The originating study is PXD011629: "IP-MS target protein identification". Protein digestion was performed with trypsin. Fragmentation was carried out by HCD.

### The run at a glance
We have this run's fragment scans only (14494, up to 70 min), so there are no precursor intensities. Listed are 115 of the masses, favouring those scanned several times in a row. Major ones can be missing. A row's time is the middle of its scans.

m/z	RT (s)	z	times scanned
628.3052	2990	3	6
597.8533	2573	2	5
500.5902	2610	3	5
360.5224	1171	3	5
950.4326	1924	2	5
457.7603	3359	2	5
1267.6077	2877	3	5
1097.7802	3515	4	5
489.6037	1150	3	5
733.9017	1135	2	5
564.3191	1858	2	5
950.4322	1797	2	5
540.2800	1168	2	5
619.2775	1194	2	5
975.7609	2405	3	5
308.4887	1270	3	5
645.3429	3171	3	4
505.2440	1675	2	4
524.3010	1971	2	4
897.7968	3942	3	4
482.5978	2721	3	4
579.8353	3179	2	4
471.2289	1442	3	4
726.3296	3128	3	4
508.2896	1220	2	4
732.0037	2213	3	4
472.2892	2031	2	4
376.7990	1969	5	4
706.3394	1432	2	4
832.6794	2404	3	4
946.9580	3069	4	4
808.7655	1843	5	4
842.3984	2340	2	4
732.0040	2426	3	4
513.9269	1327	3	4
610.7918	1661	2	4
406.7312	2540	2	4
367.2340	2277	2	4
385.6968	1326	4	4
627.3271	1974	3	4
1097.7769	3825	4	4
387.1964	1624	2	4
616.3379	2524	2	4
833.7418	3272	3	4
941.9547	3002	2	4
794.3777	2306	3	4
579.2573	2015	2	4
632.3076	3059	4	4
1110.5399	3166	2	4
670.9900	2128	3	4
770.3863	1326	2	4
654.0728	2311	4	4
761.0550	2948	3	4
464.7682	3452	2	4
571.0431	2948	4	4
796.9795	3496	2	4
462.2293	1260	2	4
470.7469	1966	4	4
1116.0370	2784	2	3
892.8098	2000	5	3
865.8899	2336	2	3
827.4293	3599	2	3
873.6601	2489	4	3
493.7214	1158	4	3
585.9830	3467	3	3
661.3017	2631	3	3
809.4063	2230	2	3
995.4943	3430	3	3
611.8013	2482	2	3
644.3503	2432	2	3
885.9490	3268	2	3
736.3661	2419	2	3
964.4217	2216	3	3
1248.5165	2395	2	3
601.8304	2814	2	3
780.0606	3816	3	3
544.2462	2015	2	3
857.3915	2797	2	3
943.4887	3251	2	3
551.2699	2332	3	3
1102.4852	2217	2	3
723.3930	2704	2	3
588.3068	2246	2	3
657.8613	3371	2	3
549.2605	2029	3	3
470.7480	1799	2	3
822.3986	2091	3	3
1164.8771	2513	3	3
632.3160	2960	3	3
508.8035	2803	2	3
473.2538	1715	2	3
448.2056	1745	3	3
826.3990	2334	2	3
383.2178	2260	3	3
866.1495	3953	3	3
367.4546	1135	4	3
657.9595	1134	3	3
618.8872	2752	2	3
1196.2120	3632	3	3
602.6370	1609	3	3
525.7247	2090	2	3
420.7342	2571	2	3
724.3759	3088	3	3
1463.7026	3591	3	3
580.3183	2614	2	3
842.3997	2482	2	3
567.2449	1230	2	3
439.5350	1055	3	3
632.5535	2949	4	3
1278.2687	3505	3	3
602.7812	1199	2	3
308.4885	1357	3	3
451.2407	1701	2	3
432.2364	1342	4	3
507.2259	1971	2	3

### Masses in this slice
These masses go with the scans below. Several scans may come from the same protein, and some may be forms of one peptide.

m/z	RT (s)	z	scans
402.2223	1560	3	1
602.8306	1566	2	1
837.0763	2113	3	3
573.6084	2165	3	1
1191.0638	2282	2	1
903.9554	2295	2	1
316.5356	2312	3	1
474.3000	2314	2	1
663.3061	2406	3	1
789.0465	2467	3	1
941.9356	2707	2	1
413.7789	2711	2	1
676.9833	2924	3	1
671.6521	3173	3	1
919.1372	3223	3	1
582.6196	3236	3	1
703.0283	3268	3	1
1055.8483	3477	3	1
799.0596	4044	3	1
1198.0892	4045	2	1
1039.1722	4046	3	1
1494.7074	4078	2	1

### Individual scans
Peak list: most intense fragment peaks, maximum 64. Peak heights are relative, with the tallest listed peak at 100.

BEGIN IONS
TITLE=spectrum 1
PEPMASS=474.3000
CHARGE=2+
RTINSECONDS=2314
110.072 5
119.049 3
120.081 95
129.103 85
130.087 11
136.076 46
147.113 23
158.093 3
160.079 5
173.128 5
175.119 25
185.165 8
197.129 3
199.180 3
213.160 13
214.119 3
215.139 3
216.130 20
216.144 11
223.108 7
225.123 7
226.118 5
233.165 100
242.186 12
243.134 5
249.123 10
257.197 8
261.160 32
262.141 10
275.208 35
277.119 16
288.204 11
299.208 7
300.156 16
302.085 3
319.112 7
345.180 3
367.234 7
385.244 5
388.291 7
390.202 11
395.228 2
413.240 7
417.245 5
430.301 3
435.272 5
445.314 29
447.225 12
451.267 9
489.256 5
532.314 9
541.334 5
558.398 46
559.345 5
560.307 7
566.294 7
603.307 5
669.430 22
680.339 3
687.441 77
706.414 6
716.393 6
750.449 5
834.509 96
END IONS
Call: IFELGLKK, probability 99%
Peaks accounted for: 147.113 = y1, 275.208 = y2, 388.291 = y3, 445.314 = y4, 558.398 = y5, 687.441 = y6, 834.509 = y7, 261.160 = b2, 390.202 = b3, 560.307 = b5, 129.103 = y1-H2O, 130.087 = y1-NH3, 257.197 = y2-H2O, 669.430 = y6-H2O, 233.165 = a2, 532.314 = a5, 215.139 = int(EL-CO), 225.123 = int(EL-H2O), 242.186 = int(LK), 243.134 = int(EL), 249.123 = int(FE-CO), 277.119 = int(FE), 299.208 = int(GLK), 300.156 = int(ELG), 413.240 = int(ELGL), 447.225 = int(FELG), 120.081 = immonium F

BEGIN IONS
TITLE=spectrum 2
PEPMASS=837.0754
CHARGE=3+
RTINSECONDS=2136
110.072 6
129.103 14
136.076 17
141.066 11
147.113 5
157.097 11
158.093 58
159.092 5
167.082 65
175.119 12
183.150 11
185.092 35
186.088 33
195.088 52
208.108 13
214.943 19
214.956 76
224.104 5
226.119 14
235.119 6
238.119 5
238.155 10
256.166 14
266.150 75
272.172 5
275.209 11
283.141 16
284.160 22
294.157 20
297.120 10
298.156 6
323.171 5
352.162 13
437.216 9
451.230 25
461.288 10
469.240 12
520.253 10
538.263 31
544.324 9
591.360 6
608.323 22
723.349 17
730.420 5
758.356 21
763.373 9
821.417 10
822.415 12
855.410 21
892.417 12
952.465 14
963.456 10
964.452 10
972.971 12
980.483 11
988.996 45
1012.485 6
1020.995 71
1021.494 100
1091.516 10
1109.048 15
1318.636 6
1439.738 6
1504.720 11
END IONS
Call: NAPSVPPQNTPQEAQQVDM(+15.99)WKK, probability 90%
Peaks accounted for: 147.113 = y1, 275.209 = y2, 461.288 = y3, 608.323 = y4, 723.349 = y5, 822.415 = y6, 1020.995 = y17 2+, 186.088 = b2, 283.141 = b3, 469.240 = b5, 129.103 = y1-H2O, 544.324 = y4-CH4SO, 1439.738 = y12-CH4SO, 963.456 = y16-H2O 2+, 988.996 = y17-CH4SO 2+, 1012.485 = y17-NH3 2+, 352.162 = b4-H2O, 451.230 = b5-H2O, 158.093 = a2, 266.150 = int(PSV-H2O), 284.160 = int(PSV), 323.171 = int(PPQ), 437.216 = int(PPQN), 538.263 = int(PPQNT), 159.092 = immonium W, 1021.494 = y17 2+ 13C

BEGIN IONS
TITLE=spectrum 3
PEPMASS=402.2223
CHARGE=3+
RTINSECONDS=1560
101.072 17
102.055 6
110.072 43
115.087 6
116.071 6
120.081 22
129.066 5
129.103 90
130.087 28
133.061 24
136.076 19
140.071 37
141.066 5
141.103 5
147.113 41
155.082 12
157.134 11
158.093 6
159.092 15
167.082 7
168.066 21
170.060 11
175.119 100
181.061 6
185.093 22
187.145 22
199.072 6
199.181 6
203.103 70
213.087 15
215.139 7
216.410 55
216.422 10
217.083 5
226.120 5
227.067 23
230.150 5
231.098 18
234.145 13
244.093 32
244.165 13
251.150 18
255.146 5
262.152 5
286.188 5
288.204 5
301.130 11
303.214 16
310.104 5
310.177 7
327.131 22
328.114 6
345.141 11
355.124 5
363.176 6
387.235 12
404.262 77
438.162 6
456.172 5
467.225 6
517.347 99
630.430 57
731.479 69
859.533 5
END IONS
Call: TEDQTLITKR, probability 99%
Peaks accounted for: 175.119 = y1, 303.214 = y2, 404.262 = y3, 517.347 = y4, 630.430 = y5, 731.479 = y6, 859.533 = y7, 231.098 = b2, 158.093 = y1-NH3, 286.188 = y2-NH3, 387.235 = y3-NH3, 213.087 = b2-H2O, 328.114 = b3-H2O, 456.172 = b4-H2O, 203.103 = a2, 187.145 = int(TL-CO), 215.139 = int(TL), 230.150 = int(TK), 244.093 = int(DQ), 327.131 = int(DQT-H2O), 345.141 = int(DQT), 101.072 = immonium Q, 102.055 = immonium E

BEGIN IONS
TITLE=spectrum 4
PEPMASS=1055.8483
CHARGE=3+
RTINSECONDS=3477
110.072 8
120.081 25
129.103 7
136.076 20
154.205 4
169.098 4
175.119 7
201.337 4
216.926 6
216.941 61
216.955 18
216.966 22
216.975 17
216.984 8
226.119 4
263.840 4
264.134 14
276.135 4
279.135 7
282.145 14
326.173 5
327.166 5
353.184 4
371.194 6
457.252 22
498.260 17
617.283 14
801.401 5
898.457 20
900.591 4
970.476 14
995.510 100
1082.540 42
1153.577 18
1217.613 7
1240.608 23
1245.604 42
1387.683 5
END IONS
Call: FQPFHGLFDGVPTTAYFSASPPALC(+57.02)PQGR, probability 90%
Peaks accounted for: 175.119 = y1, 457.252 = y4, 617.283 = y5, 801.401 = y7, 898.457 = y8, 995.510 = y9, 498.260 = y9 2+, 1082.540 = y10, 1153.577 = y11, 1240.608 = y12, 1387.683 = y13, 276.135 = b2, 1245.604 = b11, 1217.613 = a11, 169.098 = int(PA), 226.119 = int(QP), 264.134 = int(SPP-H2O), 282.145 = int(SPP), 353.184 = int(ASPP), 371.194 = int(PTTA), 110.072 = immonium H, 120.081 = immonium F, 136.076 = immonium Y

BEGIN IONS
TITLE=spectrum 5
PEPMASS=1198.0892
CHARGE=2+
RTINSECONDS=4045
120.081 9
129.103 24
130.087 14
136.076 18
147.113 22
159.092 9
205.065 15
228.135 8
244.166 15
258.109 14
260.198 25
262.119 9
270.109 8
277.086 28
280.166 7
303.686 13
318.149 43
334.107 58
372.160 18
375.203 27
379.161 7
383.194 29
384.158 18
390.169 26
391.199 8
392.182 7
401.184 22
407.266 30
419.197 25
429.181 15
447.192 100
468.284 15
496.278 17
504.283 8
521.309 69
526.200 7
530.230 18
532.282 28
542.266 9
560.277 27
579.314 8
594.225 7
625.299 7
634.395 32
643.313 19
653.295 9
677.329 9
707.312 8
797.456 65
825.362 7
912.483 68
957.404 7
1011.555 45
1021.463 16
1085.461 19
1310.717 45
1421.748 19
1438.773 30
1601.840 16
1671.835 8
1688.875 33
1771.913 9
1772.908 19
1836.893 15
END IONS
Call: IGM(+15.99)EIM(+15.99)SYQIWVDYINFLK, probability 99%
Peaks accounted for: 147.113 = y1, 260.198 = y2, 407.266 = y3, 521.309 = y4, 634.395 = y5, 797.456 = y6, 912.483 = y7, 1011.555 = y8, 1310.717 = y10, 1438.773 = y11, 1601.840 = y12, 1688.875 = y13, 318.149 = b3, 447.192 = b4, 560.277 = b5, 707.312 = b6, 957.404 = b8, 1085.461 = b9, 129.103 = y1-H2O, 130.087 = y1-NH3, 504.283 = y4-NH3, 1421.748 = y11-NH3, 1671.835 = y13-NH3, 1771.913 = y14-CH4SO, 383.194 = b4-CH4SO, 429.181 = b4-H2O, 496.278 = b5-CH4SO, 542.266 = b5-H2O, 643.313 = b6-CH4SO, 1021.463 = b9-CH4SO, 419.197 = a4, 532.282 = a5, 205.065 = int(GM(+15.99)), 228.135 = int(IN), 262.119 = int(NF), 277.086 = int(M(+15.99)E), 334.107 = int(GM(+15.99)E), 372.160 = int(M(+15.99)EI-H2O), 375.203 = int(INF), 379.161 = int(SYQ), 390.169 = int(M(+15.99)EI), 391.199 = int(YIN), 392.182 = int(DYI), 401.184 = int(WVD), 526.200 = int(M(+15.99)SYQ), 120.081 = immonium F, 136.076 = immonium Y, 159.092 = immonium W

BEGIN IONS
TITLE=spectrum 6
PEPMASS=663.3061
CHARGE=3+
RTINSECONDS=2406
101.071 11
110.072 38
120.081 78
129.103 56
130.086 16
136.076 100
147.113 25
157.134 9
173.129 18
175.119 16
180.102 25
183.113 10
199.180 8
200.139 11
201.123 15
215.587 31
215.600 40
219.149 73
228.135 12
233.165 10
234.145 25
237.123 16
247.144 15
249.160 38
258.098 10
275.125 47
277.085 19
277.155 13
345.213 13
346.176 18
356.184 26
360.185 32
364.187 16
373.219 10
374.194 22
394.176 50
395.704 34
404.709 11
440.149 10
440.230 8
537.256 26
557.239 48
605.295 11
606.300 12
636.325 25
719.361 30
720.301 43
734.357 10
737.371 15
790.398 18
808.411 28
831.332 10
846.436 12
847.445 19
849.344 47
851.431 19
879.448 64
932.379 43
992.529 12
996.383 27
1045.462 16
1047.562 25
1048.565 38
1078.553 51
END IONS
Call: HHVYVTAALM(+15.99)EYYC(+57.02)SK, probability 99%
Peaks accounted for: 147.113 = y1, 234.145 = y2, 394.176 = y3, 557.239 = y4, 720.301 = y5, 849.344 = y6, 996.383 = y7, 275.125 = b2, 374.194 = b3, 537.256 = b4, 636.325 = b5, 737.371 = b6, 808.411 = b7, 404.709 = b7 2+, 879.448 = b8, 440.230 = b8 2+, 992.529 = b9, 129.103 = y1-H2O, 130.086 = y1-NH3, 831.332 = y6-H2O, 932.379 = y7-CH4SO, 1045.462 = y8-CH4SO, 356.184 = b3-H2O, 719.361 = b6-H2O, 360.185 = b6-H2O 2+, 790.398 = b7-H2O, 395.704 = b7-H2O 2+, 173.129 = int(VT-CO), 183.113 = int(VT-H2O), 201.123 = int(VT), 277.085 = int(M(+15.99)E), 346.176 = int(YVT-H2O), 364.187 = int(YVT), 440.149 = int(M(+15.99)EY), 110.072 = immonium H, 136.076 = immonium Y

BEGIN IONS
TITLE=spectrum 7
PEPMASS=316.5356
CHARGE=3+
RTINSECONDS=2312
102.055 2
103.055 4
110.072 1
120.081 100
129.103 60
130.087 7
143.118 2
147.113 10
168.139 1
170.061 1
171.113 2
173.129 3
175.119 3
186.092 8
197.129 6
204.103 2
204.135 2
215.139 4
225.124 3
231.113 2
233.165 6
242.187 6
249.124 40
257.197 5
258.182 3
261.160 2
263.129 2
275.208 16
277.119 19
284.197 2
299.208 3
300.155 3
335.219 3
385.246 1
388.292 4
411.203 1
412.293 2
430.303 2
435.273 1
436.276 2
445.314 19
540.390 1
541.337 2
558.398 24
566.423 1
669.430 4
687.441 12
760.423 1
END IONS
Same neutral mass as scan 1, at another charge and at about the same time. Shared peaks include that scan's b2, y1, y2, y3, y4, y5 and y6.
Call: IFELGLKK, probability 99%
Peaks accounted for: 147.113 = y1, 275.208 = y2, 388.292 = y3, 445.314 = y4, 558.398 = y5, 687.441 = y6, 261.160 = b2, 129.103 = y1-H2O, 130.087 = y1-NH3, 257.197 = y2-H2O, 258.182 = y2-NH3, 669.430 = y6-H2O, 335.219 = y6-H2O 2+, 233.165 = a2, 143.118 = int(LG-CO), 171.113 = int(LG), 242.187 = int(LK), 249.124 = int(FE-CO), 277.119 = int(FE), 284.197 = int(LGL), 299.208 = int(GLK), 300.155 = int(ELG), 412.293 = int(LGLK), 102.055 = immonium E, 120.081 = immonium F

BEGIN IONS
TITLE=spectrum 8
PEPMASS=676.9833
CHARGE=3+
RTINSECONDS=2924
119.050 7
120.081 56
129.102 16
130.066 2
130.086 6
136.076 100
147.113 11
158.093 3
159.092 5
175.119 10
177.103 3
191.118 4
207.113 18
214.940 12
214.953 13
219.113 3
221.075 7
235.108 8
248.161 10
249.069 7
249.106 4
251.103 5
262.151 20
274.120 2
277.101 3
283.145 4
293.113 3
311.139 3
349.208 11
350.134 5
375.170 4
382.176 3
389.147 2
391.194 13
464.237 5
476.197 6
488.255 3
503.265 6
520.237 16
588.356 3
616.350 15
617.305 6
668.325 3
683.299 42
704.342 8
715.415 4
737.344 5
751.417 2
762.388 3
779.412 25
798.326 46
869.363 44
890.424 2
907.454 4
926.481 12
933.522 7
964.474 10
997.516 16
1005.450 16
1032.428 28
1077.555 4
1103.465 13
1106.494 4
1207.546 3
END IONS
Call: KNM(+15.99)LLYFAYADYEESR, probability 99%
Peaks accounted for: 175.119 = y1, 262.151 = y2, 391.194 = y3, 520.237 = y4, 683.299 = y5, 798.326 = y6, 869.363 = y7, 1032.428 = y8, 1103.465 = y9, 503.265 = b4, 616.350 = b5, 779.412 = b6, 926.481 = b7, 997.516 = b8, 158.093 = y1-NH3, 715.415 = b6-CH4SO, 762.388 = b6-NH3, 933.522 = b8-CH4SO, 588.356 = a5, 751.417 = a6, 191.118 = int(FA-CO), 207.113 = int(AY-CO), 219.113 = int(FA), 235.108 = int(AY), 283.145 = int(YF-CO), 293.113 = int(YE), 311.139 = int(YF), 350.134 = int(YAD), 375.170 = int(NM(+15.99)L), 382.176 = int(YFA), 488.255 = int(NM(+15.99)LL), 120.081 = immonium F, 136.076 = immonium Y

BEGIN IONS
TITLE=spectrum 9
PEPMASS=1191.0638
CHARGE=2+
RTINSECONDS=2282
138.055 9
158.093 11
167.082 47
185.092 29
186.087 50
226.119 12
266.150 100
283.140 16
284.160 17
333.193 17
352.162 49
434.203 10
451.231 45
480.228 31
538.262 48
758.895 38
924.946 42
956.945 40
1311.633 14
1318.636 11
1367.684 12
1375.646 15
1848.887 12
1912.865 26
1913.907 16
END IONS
Compared with scan 2, the neutral mass is about 128.09 Da lighter. The peaks in common include scan 2's b2 and b3. Shifted by that mass, divided by the ion's charge: that scan's y3 to 333.193 (y2 here), y4 to 480.228 (y3 here), y17 2+ to 956.945 (y16 2+ here).
Call: NAPSVPPQNTPQEAQQVDM(+15.99)WK, probability 85%; or NAPSVPPQNSPQEAQQVEM(+15.99)WK, probability 5%
Another sequence also explains some of the peaks.
Peaks accounted for, taking the likeliest candidate: 333.193 = y2, 480.228 = y3, 956.945 = y16 2+, 186.087 = b2, 283.140 = b3, 1311.633 = y11-CH4SO, 1848.887 = y16-CH4SO, 924.946 = y16-CH4SO 2+, 352.162 = b4-H2O, 451.231 = b5-H2O, 158.093 = a2, 167.082 = int(PS-H2O), 185.092 = int(PS), 226.119 = int(PQ), 266.150 = int(PSV-H2O), 284.160 = int(PSV), 538.262 = int(PPQNT)

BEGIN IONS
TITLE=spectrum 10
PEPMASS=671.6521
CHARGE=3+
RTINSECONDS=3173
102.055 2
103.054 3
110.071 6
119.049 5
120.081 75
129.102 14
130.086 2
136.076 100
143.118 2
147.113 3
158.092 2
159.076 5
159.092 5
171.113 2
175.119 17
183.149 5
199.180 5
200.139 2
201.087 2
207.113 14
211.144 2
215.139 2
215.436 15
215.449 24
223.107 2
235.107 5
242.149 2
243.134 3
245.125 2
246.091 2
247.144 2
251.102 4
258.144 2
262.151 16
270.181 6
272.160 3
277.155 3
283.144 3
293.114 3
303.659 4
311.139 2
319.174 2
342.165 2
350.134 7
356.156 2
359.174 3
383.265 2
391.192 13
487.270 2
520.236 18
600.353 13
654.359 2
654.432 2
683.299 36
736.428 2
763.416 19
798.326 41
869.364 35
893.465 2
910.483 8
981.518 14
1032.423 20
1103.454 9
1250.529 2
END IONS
Against scan 8, the neutral mass is about 15.99 Da lighter. Shared peaks include scan 8's y2, y3, y4, y5, y6, y7, y8 and y9. Shifted by that mass: scan 8's b4 to 487.270, b5 to 600.353, b6 to 763.416, b7 to 910.483, b8 to 981.518.
Call: KNMLLYFAYADYEESR, probability 99%
Peaks accounted for: 175.119 = y1, 262.151 = y2, 391.192 = y3, 520.236 = y4, 683.299 = y5, 798.326 = y6, 869.364 = y7, 1032.423 = y8, 1103.454 = y9, 1250.529 = y10, 487.270 = b4, 600.353 = b5, 763.416 = b6, 910.483 = b7, 981.518 = b8, 158.092 = y1-NH3, 245.125 = y2-NH3, 893.465 = b7-NH3, 207.113 = int(AY-CO), 235.107 = int(AY), 246.091 = int(NM), 277.155 = int(LY), 283.144 = int(YF-CO), 293.114 = int(YE), 311.139 = int(YF), 350.134 = int(YAD), 359.174 = int(NML), 102.055 = immonium E, 120.081 = immonium F, 136.076 = immonium Y

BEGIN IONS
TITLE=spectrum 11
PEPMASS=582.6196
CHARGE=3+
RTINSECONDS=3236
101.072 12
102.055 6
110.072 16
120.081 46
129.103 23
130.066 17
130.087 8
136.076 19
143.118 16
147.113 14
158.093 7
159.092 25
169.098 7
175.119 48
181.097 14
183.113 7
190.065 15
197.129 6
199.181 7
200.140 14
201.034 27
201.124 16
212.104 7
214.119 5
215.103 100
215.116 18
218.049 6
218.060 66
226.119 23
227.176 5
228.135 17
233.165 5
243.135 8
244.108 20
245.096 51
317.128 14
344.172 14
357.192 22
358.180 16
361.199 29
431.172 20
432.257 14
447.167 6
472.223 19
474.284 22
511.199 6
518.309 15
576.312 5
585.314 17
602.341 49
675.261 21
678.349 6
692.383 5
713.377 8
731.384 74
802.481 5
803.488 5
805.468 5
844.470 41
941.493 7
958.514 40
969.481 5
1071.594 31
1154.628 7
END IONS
Call: GC(+57.02)VNPM(+15.99)INIEQLWR, probability 99%
Peaks accounted for: 175.119 = y1, 361.199 = y2, 474.284 = y3, 602.341 = y4, 731.384 = y5, 844.470 = y6, 958.514 = y7, 1071.594 = y8, 218.060 = b2, 317.128 = b3, 431.172 = b4, 675.261 = b6, 158.093 = y1-NH3, 344.172 = y2-NH3, 585.314 = y4-NH3, 713.377 = y5-H2O, 357.192 = y5-H2O 2+, 941.493 = y7-NH3, 1154.628 = y9-CH4SO, 511.199 = b5-NH3, 190.065 = a2, 200.140 = int(IN-CO), 212.104 = int(NP), 214.119 = int(VN), 228.135 = int(IN), 243.135 = int(IE), 245.096 = int(PM(+15.99)), 358.180 = int(PM(+15.99)I), 472.223 = int(NPM(+15.99)I), 101.072 = immonium Q, 102.055 = immonium E, 159.092 = immonium W

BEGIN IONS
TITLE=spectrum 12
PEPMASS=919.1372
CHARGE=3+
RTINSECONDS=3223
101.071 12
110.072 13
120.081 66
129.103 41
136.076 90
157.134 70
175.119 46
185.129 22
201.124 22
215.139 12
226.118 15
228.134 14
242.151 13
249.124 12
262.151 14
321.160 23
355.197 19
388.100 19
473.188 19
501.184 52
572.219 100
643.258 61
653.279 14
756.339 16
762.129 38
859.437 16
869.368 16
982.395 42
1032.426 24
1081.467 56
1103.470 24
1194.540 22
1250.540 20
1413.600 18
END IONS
Relative to scan 8, this peptide measures about 726.46 Da heavier. Shared peaks include scan 8's y1, y2, y7, y8 and y9.
Call: AISTLLKKNM(+15.99)LLYFAYADYEESR, probability 90%
Peaks accounted for: 175.119 = y1, 262.151 = y2, 869.368 = y7, 1032.426 = y8, 1103.470 = y9, 1250.540 = y10, 1413.600 = y11, 185.129 = b2, 355.197 = b4-H2O, 157.134 = a2, 201.124 = int(IS), 215.139 = int(TL), 120.081 = immonium F, 136.076 = immonium Y

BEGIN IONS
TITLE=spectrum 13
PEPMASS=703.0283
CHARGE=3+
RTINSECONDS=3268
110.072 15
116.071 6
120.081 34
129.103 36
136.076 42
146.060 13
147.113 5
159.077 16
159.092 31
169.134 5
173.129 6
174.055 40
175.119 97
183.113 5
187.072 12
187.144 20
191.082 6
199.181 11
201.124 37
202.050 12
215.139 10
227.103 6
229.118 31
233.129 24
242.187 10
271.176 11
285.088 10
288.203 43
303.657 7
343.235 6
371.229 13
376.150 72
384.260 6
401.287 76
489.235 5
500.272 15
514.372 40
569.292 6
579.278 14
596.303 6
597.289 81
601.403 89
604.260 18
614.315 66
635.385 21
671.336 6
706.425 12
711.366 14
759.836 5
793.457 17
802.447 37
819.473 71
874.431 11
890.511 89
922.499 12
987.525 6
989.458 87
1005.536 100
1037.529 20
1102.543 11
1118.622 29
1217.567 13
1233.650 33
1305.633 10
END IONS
Call: KLEENPYDLDAW(+31.99)SILIR, probability 90%
Peaks accounted for: 175.119 = y1, 288.203 = y2, 401.287 = y3, 514.372 = y4, 601.403 = y5, 819.473 = y6, 890.511 = y7, 1005.536 = y8, 1118.622 = y9, 1233.650 = y10, 242.187 = b2, 371.229 = b3, 500.272 = b4, 614.315 = b5, 711.366 = b6, 874.431 = b7, 989.458 = b8, 1102.543 = b9, 1217.567 = b10, 271.176 = y2-NH3, 384.260 = y3-NH3, 802.447 = y6-NH3, 987.525 = y8-H2O, 596.303 = b5-H2O, 597.289 = b5-NH3, 343.235 = a3, 159.077 = int(DA-CO), 173.129 = int(SI-CO), 183.113 = int(SI-H2O), 187.072 = int(DA), 201.124 = int(SI), 229.118 = int(DL), 376.150 = int(PYD), 489.235 = int(PYDL), 604.260 = int(PYDLD), 136.076 = immonium Y, 159.092 = immonium W

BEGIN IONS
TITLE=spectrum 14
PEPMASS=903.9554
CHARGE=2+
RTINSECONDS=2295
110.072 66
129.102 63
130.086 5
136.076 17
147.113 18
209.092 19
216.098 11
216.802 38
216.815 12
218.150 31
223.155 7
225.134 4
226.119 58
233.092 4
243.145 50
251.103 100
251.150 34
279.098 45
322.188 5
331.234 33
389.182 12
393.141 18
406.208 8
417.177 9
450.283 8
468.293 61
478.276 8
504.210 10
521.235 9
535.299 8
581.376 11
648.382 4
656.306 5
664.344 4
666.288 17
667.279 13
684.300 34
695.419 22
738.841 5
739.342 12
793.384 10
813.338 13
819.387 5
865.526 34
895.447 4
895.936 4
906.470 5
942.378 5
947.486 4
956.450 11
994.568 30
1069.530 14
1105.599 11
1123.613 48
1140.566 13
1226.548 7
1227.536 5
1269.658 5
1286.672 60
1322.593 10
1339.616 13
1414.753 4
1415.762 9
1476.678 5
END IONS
Call: DYNKYEEGINIHLAK, probability 99%
Peaks accounted for: 147.113 = y1, 218.150 = y2, 331.234 = y3, 468.293 = y4, 581.376 = y5, 695.419 = y6, 865.526 = y8, 994.568 = y9, 1123.613 = y10, 1286.672 = y11, 279.098 = b2, 393.141 = b3, 521.235 = b4, 684.300 = b5, 813.338 = b6, 942.378 = b7, 1339.616 = b11, 1476.678 = b12, 738.841 = b12 2+, 129.102 = y1-H2O, 130.086 = y1-NH3, 450.283 = y4-H2O, 1105.599 = y10-H2O, 1269.658 = y11-NH3, 504.210 = b4-NH3, 666.288 = b5-H2O, 667.279 = b5-NH3, 1322.593 = b11-NH3, 251.103 = a2, 656.306 = a5, 895.447 = precursor-NH3 2+, 223.155 = int(IH-CO), 243.145 = int(NK), 251.150 = int(IH), 322.188 = int(HLA), 406.208 = int(YNK), 478.276 = int(INIH), 110.072 = immonium H, 136.076 = immonium Y

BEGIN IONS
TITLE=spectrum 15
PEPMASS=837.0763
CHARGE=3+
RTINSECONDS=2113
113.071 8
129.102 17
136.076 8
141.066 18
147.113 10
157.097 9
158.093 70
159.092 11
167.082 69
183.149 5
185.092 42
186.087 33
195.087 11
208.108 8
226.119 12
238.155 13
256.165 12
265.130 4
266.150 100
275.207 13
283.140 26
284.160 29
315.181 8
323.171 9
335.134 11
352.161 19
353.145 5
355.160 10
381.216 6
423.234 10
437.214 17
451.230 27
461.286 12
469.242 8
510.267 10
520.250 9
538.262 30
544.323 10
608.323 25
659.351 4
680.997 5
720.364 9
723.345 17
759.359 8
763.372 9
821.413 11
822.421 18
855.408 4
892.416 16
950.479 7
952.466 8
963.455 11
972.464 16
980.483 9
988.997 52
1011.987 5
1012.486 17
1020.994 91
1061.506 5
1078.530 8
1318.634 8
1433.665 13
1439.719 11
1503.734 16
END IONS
Same precursor as scan 2 and at about the same time. Shared peaks include that scan's b5, y1, y2, y3, y4, y5, y6 and y17 2+.
Call: NAPSVPPQNTPQEAQQVDM(+15.99)WKK, probability 99%
Peaks accounted for: 147.113 = y1, 275.207 = y2, 461.286 = y3, 608.323 = y4, 723.345 = y5, 822.421 = y6, 950.479 = y7, 1078.530 = y8, 1503.734 = y12, 972.464 = y16 2+, 1020.994 = y17 2+, 186.087 = b2, 283.140 = b3, 469.242 = b5, 129.102 = y1-H2O, 544.323 = y4-CH4SO, 659.351 = y5-CH4SO, 1061.506 = y8-NH3, 1439.719 = y12-CH4SO, 963.455 = y16-H2O 2+, 988.997 = y17-CH4SO 2+, 1011.987 = y17-H2O 2+, 1012.486 = y17-NH3 2+, 265.130 = b3-H2O, 352.161 = b4-H2O, 353.145 = b4-NH3, 451.230 = b5-H2O, 158.093 = a2, 157.097 = int(PS-CO), 167.082 = int(PS-H2O), 185.092 = int(PS), 226.119 = int(PQ), 266.150 = int(PSV-H2O), 284.160 = int(PSV), 315.181 = int(WK), 323.171 = int(PPQ), 355.160 = int(PQE), 381.216 = int(PSVP), 437.214 = int(PPQN), 538.262 = int(PPQNT), 159.092 = immonium W

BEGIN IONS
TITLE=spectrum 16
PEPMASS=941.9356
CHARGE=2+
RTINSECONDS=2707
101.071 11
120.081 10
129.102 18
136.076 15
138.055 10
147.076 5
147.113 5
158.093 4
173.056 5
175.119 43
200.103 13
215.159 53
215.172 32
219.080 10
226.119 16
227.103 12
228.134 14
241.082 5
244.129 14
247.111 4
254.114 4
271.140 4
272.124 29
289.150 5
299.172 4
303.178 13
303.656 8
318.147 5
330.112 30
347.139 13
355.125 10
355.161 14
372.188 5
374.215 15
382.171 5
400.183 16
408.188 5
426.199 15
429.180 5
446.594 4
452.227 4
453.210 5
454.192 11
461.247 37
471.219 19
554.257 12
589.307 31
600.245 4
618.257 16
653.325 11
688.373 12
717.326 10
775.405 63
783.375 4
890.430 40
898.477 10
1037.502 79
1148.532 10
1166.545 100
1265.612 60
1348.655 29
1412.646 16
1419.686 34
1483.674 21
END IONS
Call: no peptide assigned

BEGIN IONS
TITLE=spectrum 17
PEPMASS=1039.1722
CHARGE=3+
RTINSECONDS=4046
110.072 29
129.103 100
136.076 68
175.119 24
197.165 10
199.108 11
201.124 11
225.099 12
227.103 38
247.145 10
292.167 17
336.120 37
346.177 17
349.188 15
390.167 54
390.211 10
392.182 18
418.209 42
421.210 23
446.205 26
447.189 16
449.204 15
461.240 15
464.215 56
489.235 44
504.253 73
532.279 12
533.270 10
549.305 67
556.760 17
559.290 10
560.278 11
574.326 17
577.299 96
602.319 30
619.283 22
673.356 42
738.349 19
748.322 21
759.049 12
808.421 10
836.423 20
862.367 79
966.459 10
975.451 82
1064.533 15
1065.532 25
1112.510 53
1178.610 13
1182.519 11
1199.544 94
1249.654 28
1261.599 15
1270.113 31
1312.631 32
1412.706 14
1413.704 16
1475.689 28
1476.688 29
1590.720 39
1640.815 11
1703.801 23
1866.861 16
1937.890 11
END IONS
Call: KYGDIPEYVLAYIDYLSHLNEDNNTR, probability 99%
Peaks accounted for: 175.119 = y1, 390.211 = y3, 504.253 = y4, 619.283 = y5, 748.322 = y6, 862.367 = y7, 975.451 = y8, 1112.510 = y9, 556.760 = y9 2+, 1199.544 = y10, 1312.631 = y11, 1475.689 = y12, 738.349 = y12 2+, 1590.720 = y13, 1703.801 = y14, 1866.861 = y15, 1937.890 = y16, 1270.113 = y21 2+, 292.167 = b2, 349.188 = b3, 464.215 = b4, 577.299 = b5, 966.459 = b8, 1065.532 = b9, 533.270 = b9 2+, 1178.610 = b10, 1249.654 = b11, 1412.706 = b12, 1640.815 = b14, 1182.519 = y10-NH3, 1261.599 = y21-NH3 2+, 446.205 = b4-H2O, 447.189 = b4-NH3, 559.290 = b5-H2O, 560.278 = b5-NH3, 549.305 = a5, 199.108 = int(PE-CO), 201.124 = int(LS), 225.099 = int(SH), 227.103 = int(PE), 336.120 = int(YGD), 390.167 = int(PEY), 392.182 = int(EYV), 449.204 = int(YGDI), 489.235 = int(PEYV), 602.319 = int(PEYVL), 673.356 = int(PEYVLA), 110.072 = immonium H, 136.076 = immonium Y, 1413.704 = b12 13C, 1476.688 = y12 13C

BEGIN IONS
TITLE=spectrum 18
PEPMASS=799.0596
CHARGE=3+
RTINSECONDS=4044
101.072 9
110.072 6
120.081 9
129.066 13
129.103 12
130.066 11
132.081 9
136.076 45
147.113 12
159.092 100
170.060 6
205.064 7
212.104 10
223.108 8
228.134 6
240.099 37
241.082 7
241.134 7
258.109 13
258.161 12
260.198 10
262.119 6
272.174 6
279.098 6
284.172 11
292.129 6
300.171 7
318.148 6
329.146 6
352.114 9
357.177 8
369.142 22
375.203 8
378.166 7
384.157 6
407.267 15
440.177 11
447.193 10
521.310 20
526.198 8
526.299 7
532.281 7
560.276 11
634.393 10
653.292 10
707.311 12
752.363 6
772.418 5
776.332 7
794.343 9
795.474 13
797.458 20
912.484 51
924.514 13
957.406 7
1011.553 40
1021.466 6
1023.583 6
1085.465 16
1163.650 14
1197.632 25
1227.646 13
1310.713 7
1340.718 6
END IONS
Same neutral mass as scan 5, at another charge and at about the same time. Shared peaks include scan 5's y2, y3, y4, y5, y6, y7, y8 and y10.
Call: IGM(+15.99)EIM(+15.99)SYQIWVDYINFLK, probability 99%
Peaks accounted for: 147.113 = y1, 260.198 = y2, 407.267 = y3, 521.310 = y4, 634.393 = y5, 797.458 = y6, 912.484 = y7, 1011.553 = y8, 1197.632 = y9, 1310.713 = y10, 318.148 = b3, 447.193 = b4, 560.276 = b5, 707.311 = b6, 794.343 = b7, 957.406 = b8, 1085.465 = b9, 129.103 = y1-H2O, 776.332 = b7-H2O, 1021.466 = b9-CH4SO, 532.281 = a5, 205.064 = int(GM(+15.99)), 228.134 = int(IN), 262.119 = int(NF), 272.174 = int(IW-CO), 279.098 = int(DY), 292.129 = int(YQ), 300.171 = int(IW), 375.203 = int(INF), 378.166 = int(VDY), 526.198 = int(M(+15.99)SYQ), 101.072 = immonium Q, 120.081 = immonium F, 136.076 = immonium Y, 159.092 = immonium W

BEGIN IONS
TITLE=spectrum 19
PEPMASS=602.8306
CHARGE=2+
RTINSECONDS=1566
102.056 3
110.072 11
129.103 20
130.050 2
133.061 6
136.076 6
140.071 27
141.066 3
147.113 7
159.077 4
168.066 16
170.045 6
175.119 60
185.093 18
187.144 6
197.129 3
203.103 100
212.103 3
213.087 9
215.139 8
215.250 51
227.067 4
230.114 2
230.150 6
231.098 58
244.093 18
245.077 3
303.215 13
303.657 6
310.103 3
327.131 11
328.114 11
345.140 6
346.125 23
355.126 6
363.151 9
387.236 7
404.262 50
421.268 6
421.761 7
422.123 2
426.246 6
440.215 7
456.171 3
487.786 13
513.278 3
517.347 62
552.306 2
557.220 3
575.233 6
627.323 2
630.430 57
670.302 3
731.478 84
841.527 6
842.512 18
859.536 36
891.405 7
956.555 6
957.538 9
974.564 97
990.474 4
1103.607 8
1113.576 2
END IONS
Same neutral mass as scan 3, in a different charge state and at about the same time. The peaks in common include that scan's b2, y1, y2, y3, y4, y5, y6 and y7.
Call: TEDQTLITKR, probability 99%
Peaks accounted for: 175.119 = y1, 303.215 = y2, 404.262 = y3, 517.347 = y4, 630.430 = y5, 731.478 = y6, 859.536 = y7, 974.564 = y8, 487.786 = y8 2+, 1103.607 = y9, 552.306 = y9 2+, 231.098 = b2, 346.125 = b3, 575.233 = b5, 387.236 = y3-NH3, 841.527 = y7-H2O, 842.512 = y7-NH3, 421.268 = y7-H2O 2+, 421.761 = y7-NH3 2+, 956.555 = y8-H2O, 957.538 = y8-NH3, 213.087 = b2-H2O, 328.114 = b3-H2O, 456.171 = b4-H2O, 557.220 = b5-H2O, 670.302 = b6-H2O, 203.103 = a2, 187.144 = int(TL-CO), 197.129 = int(TL-H2O), 212.103 = int(QT-H2O), 215.139 = int(TL), 227.067 = int(ED-H2O), 230.114 = int(QT), 230.150 = int(TK), 244.093 = int(DQ), 245.077 = int(ED), 327.131 = int(DQT-H2O), 345.140 = int(DQT), 102.056 = immonium E

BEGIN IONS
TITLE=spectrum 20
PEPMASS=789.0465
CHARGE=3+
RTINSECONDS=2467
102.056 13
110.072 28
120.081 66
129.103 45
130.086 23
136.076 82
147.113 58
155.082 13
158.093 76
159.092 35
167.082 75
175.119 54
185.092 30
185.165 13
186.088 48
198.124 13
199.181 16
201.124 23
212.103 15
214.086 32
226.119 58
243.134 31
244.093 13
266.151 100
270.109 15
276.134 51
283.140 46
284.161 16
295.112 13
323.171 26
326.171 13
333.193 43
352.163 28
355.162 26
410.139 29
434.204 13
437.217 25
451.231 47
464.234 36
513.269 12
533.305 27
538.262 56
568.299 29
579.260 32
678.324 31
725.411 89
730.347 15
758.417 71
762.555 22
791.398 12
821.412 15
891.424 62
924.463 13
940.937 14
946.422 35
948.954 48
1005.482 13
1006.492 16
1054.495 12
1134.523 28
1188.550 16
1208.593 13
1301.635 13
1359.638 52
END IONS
Relative to scan 9, this peptide measures about 16.00 Da lighter. Recurring here: that scan's b2, b3 and y2. Moved by the same mass, divided by the ion's charge: that scan's y3 to 464.234, y16 2+ to 948.954.
Call: NAPSVPPQNTPQEAQQVDMWK, probability 99%
Peaks accounted for: 147.113 = y1, 333.193 = y2, 464.234 = y3, 579.260 = y4, 678.324 = y5, 1005.482 = y8, 1134.523 = y9, 1359.638 = y11, 948.954 = y16 2+, 186.088 = b2, 283.140 = b3, 791.398 = b8, 1006.492 = b10, 129.103 = y1-H2O, 130.086 = y1-NH3, 891.424 = y15-H2O 2+, 352.163 = b4-H2O, 451.231 = b5-H2O, 158.093 = a2, 266.151 = int(PSV-H2O), 284.161 = int(PSV), 323.171 = int(PPQ), 355.162 = int(PQE), 437.217 = int(PPQN), 538.262 = int(PPQNT), 102.056 = immonium E, 159.092 = immonium W

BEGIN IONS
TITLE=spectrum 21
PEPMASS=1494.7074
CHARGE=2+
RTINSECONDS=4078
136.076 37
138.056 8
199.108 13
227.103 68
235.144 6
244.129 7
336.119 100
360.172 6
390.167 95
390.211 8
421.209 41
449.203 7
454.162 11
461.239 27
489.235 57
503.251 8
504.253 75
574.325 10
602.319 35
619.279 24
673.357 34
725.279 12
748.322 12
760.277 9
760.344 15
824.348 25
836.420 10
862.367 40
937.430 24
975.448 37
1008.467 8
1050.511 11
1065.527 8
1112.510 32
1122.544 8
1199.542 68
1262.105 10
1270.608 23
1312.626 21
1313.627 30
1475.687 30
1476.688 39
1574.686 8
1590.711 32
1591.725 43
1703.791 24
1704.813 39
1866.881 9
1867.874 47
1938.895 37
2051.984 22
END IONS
Call: YGDIPEYVLAYIDYLSHLNEDNNTR isolated at M+1, probability 99%
Peaks accounted for: 390.211 = y3, 504.253 = y4, 619.279 = y5, 748.322 = y6, 862.367 = y7, 975.448 = y8, 1112.510 = y9, 1199.542 = y10, 1312.626 = y11, 1475.687 = y12, 1590.711 = y13, 1703.791 = y14, 336.119 = b3, 449.203 = b4, 937.430 = b8, 1050.511 = b9, 421.209 = a4, 199.108 = int(PE-CO), 227.103 = int(PE), 390.167 = int(PEY), 489.235 = int(PEYV), 503.251 = int(IPEY), 602.319 = int(PEYVL), 673.357 = int(PEYVLA), 136.076 = immonium Y, 1313.627 = y11 13C, 1476.688 = y12 13C, 1591.725 = y13 13C

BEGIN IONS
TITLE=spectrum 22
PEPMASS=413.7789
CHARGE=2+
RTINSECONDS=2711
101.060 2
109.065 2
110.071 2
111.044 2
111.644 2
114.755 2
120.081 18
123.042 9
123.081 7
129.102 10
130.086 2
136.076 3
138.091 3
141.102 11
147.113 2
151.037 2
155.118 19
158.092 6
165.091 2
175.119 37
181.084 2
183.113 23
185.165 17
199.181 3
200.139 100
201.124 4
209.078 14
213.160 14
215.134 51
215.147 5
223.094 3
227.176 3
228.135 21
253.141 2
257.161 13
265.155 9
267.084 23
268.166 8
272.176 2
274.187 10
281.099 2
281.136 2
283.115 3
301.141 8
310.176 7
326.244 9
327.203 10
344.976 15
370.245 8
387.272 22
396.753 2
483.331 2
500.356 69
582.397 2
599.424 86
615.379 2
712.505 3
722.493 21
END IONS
Call: NLVLLVR, probability 99%
Peaks accounted for: 175.119 = y1, 274.187 = y2, 387.272 = y3, 500.356 = y4, 599.424 = y5, 712.505 = y6, 228.135 = b2, 327.203 = b3, 158.092 = y1-NH3, 257.161 = y2-NH3, 370.245 = y3-NH3, 483.331 = y4-NH3, 582.397 = y5-NH3, 310.176 = b3-NH3, 200.139 = a2, 185.165 = int(LV-CO), 199.181 = int(LL-CO), 213.160 = int(LV), 227.176 = int(LL), 326.244 = int(LVL)

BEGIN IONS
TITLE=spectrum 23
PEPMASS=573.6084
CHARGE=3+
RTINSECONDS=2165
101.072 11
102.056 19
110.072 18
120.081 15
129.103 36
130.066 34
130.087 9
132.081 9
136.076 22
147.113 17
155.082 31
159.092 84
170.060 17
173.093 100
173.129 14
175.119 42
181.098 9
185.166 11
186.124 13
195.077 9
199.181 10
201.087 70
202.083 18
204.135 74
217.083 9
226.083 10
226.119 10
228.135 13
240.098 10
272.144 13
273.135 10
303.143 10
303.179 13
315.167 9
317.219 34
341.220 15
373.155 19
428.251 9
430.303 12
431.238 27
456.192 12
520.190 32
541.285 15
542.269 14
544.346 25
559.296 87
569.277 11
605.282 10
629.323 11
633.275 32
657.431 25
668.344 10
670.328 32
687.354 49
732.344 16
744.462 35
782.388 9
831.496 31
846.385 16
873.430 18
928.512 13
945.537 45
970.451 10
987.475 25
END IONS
Call: M(+15.99)PQM(+15.99)IVNWQQQQR, probability 99%
Peaks accounted for: 175.119 = y1, 303.179 = y2, 431.238 = y3, 559.296 = y4, 687.354 = y5, 873.430 = y6, 987.475 = y7, 373.155 = b3, 520.190 = b4, 633.275 = b5, 732.344 = b6, 846.385 = b7, 541.285 = y4-H2O, 542.269 = y4-NH3, 670.328 = y5-NH3, 970.451 = y7-NH3, 181.098 = b2-CH4SO, 456.192 = b4-CH4SO, 569.277 = b5-CH4SO, 668.344 = b6-CH4SO, 782.388 = b7-CH4SO, 605.282 = a5, 101.072 = immonium Q, 159.092 = immonium W

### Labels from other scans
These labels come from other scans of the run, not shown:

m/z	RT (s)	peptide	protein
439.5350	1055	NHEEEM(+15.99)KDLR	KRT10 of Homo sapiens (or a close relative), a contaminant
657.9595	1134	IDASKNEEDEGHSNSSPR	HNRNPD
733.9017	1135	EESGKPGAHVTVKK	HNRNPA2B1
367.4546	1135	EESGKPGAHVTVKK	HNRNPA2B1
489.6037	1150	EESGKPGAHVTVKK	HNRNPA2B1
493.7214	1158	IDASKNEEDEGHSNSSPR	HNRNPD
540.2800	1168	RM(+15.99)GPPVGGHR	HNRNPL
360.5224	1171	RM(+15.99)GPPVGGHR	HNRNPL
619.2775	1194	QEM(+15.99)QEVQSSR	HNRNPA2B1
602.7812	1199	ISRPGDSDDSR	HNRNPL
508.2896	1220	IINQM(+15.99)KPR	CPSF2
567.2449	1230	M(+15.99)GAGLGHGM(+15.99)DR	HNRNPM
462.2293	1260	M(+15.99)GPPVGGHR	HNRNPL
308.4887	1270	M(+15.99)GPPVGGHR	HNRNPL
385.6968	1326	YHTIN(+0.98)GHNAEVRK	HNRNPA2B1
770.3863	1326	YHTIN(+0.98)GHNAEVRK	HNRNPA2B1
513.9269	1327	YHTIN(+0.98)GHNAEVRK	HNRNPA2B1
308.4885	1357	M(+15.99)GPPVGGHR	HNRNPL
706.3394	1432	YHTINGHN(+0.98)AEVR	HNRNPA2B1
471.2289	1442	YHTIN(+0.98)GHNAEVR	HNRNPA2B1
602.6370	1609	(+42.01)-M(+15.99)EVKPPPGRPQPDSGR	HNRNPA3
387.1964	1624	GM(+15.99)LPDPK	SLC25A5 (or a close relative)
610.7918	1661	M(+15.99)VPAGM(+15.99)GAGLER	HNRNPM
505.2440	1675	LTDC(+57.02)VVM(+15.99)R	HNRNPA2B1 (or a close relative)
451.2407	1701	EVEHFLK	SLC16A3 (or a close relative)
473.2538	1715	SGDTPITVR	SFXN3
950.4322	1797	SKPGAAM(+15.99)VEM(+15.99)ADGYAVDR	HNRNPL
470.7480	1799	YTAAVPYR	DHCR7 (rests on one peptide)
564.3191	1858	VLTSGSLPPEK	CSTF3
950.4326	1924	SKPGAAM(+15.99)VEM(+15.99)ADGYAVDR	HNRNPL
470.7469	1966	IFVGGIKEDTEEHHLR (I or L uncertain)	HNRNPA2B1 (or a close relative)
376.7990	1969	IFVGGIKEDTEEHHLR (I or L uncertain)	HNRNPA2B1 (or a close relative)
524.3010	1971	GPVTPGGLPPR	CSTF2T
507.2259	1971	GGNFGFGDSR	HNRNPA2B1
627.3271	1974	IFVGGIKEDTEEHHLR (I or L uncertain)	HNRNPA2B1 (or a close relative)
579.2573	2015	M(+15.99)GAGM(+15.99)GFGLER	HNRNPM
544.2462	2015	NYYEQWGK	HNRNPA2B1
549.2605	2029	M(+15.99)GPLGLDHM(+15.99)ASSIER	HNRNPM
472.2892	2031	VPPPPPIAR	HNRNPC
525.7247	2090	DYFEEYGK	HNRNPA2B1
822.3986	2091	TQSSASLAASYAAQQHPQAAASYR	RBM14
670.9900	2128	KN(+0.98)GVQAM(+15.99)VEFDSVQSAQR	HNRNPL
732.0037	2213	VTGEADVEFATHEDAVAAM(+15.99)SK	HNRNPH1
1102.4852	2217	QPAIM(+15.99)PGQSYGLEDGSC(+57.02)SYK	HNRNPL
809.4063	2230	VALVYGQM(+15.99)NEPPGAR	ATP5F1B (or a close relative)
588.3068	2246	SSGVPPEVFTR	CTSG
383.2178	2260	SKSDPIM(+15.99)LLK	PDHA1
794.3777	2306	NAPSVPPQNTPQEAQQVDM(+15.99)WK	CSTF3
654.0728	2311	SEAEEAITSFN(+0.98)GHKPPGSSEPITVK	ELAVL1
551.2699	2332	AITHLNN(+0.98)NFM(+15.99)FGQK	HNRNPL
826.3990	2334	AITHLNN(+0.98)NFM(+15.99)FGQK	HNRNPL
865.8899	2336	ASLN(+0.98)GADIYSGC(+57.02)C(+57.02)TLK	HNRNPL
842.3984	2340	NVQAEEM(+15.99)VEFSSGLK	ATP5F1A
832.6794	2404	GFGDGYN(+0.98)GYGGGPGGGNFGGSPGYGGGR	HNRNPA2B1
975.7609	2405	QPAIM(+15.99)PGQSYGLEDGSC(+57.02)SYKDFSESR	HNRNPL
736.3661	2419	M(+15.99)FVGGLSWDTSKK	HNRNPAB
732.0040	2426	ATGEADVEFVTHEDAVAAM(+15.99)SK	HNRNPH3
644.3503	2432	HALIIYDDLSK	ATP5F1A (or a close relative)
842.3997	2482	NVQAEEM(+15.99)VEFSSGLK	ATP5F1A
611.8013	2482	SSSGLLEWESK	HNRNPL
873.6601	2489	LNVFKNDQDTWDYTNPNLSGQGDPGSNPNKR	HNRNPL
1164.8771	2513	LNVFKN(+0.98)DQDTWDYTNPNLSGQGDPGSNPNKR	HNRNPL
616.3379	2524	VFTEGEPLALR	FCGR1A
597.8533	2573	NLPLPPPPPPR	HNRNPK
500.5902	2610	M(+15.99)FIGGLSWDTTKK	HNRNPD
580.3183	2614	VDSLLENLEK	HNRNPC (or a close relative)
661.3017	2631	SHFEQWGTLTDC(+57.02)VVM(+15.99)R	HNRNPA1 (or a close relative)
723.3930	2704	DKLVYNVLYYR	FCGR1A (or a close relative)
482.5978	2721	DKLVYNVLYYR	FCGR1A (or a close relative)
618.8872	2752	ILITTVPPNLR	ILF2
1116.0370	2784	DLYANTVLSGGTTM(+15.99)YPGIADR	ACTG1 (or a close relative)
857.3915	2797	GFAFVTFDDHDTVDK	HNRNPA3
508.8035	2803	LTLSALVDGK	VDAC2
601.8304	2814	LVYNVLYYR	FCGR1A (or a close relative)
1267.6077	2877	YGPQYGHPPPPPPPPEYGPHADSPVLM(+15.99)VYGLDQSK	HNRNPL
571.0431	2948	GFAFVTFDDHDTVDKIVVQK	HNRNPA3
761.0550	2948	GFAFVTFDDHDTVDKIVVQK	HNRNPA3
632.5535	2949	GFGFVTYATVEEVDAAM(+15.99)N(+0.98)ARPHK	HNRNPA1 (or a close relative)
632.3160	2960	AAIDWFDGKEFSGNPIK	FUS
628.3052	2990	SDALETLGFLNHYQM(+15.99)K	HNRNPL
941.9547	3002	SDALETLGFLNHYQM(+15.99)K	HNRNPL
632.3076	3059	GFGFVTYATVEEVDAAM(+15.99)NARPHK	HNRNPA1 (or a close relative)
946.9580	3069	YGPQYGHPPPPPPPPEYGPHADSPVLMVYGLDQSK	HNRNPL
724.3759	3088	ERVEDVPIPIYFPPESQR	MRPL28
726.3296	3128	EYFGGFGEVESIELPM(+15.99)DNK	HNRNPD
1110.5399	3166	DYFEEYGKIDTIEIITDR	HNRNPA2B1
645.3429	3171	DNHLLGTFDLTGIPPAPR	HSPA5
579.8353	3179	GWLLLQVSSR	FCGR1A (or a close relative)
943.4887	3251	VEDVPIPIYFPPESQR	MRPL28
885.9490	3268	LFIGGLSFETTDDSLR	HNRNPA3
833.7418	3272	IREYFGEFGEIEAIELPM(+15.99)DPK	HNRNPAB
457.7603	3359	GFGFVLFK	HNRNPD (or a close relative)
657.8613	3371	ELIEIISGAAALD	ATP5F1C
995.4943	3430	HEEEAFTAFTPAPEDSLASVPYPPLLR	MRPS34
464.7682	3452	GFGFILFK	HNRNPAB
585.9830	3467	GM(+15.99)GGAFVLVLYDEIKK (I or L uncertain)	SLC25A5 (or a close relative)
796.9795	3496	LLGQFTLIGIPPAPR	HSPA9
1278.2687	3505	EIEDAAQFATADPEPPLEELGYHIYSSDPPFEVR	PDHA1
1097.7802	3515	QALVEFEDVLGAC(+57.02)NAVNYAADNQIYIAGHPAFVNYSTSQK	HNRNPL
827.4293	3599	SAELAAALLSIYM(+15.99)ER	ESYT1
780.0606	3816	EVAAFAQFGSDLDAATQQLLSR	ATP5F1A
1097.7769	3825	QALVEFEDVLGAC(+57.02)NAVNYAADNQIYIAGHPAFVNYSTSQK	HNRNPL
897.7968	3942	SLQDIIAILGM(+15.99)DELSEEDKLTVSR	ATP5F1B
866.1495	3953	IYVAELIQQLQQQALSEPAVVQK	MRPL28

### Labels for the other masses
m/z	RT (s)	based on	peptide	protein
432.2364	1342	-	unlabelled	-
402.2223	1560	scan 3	TEDQTLITKR	CSTF3
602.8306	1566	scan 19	TEDQTLITKR	CSTF3
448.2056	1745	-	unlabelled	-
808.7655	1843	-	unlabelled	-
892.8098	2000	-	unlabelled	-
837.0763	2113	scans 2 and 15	NAPSVPPQNTPQEAQQVDM(+15.99)WKK	CSTF3
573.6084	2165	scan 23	M(+15.99)PQM(+15.99)IVNWQQQQR	GADD45GIP1
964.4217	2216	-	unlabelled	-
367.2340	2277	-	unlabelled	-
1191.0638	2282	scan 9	NAPSVPPQNTPQEAQQVDM(+15.99)WK	CSTF3
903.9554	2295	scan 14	DYNKYEEGINIHLAK	CSTF3
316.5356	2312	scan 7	IFELGLKK	CSTF3
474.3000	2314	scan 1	IFELGLKK	CSTF3
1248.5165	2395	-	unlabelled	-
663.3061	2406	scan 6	HHVYVTAALM(+15.99)EYYC(+57.02)SK	CSTF3
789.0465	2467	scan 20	NAPSVPPQNTPQEAQQVDMWK	CSTF3
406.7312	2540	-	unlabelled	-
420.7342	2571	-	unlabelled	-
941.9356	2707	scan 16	unlabelled	-
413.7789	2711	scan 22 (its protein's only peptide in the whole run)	NLVLLVR	MRPL46 (rests on one peptide)
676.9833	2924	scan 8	KNM(+15.99)LLYFAYADYEESR	CSTF3
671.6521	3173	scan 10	KNMLLYFAYADYEESR	CSTF3
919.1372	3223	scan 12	AISTLLKKNM(+15.99)LLYFAYADYEESR	CSTF3
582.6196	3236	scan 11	GC(+57.02)VNPM(+15.99)INIEQLWR	CSTF3
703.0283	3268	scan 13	KLEENPYDLDAW(+31.99)SILIR	CSTF3
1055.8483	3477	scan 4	FQPFHGLFDGVPTTAYFSASPPALC(+57.02)PQGR	PLD4
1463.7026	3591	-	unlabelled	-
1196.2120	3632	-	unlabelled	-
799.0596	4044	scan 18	IGM(+15.99)EIM(+15.99)SYQIWVDYINFLK	CSTF3
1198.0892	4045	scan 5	IGM(+15.99)EIM(+15.99)SYQIWVDYINFLK	CSTF3
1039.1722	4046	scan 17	KYGDIPEYVLAYIDYLSHLNEDNNTR	CSTF3
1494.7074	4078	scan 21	YGDIPEYVLAYIDYLSHLNEDNNTR isolated at M+1	CSTF3

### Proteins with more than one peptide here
- Scans 1, 2, 3, 5, 6, 7, 8, 9, 10, 11, 12, 13, 14, 15, 17, 18, 19, 20 and 21: 13 peptides of Cleavage stimulation factor subunit 3 (CSTF3, Q12996, Homo sapiens). These scans cover residues 24-40, 133-151, 175-203, 233-254, 266-275, 331-353, 409-424 and 432-464 of its 717 residues.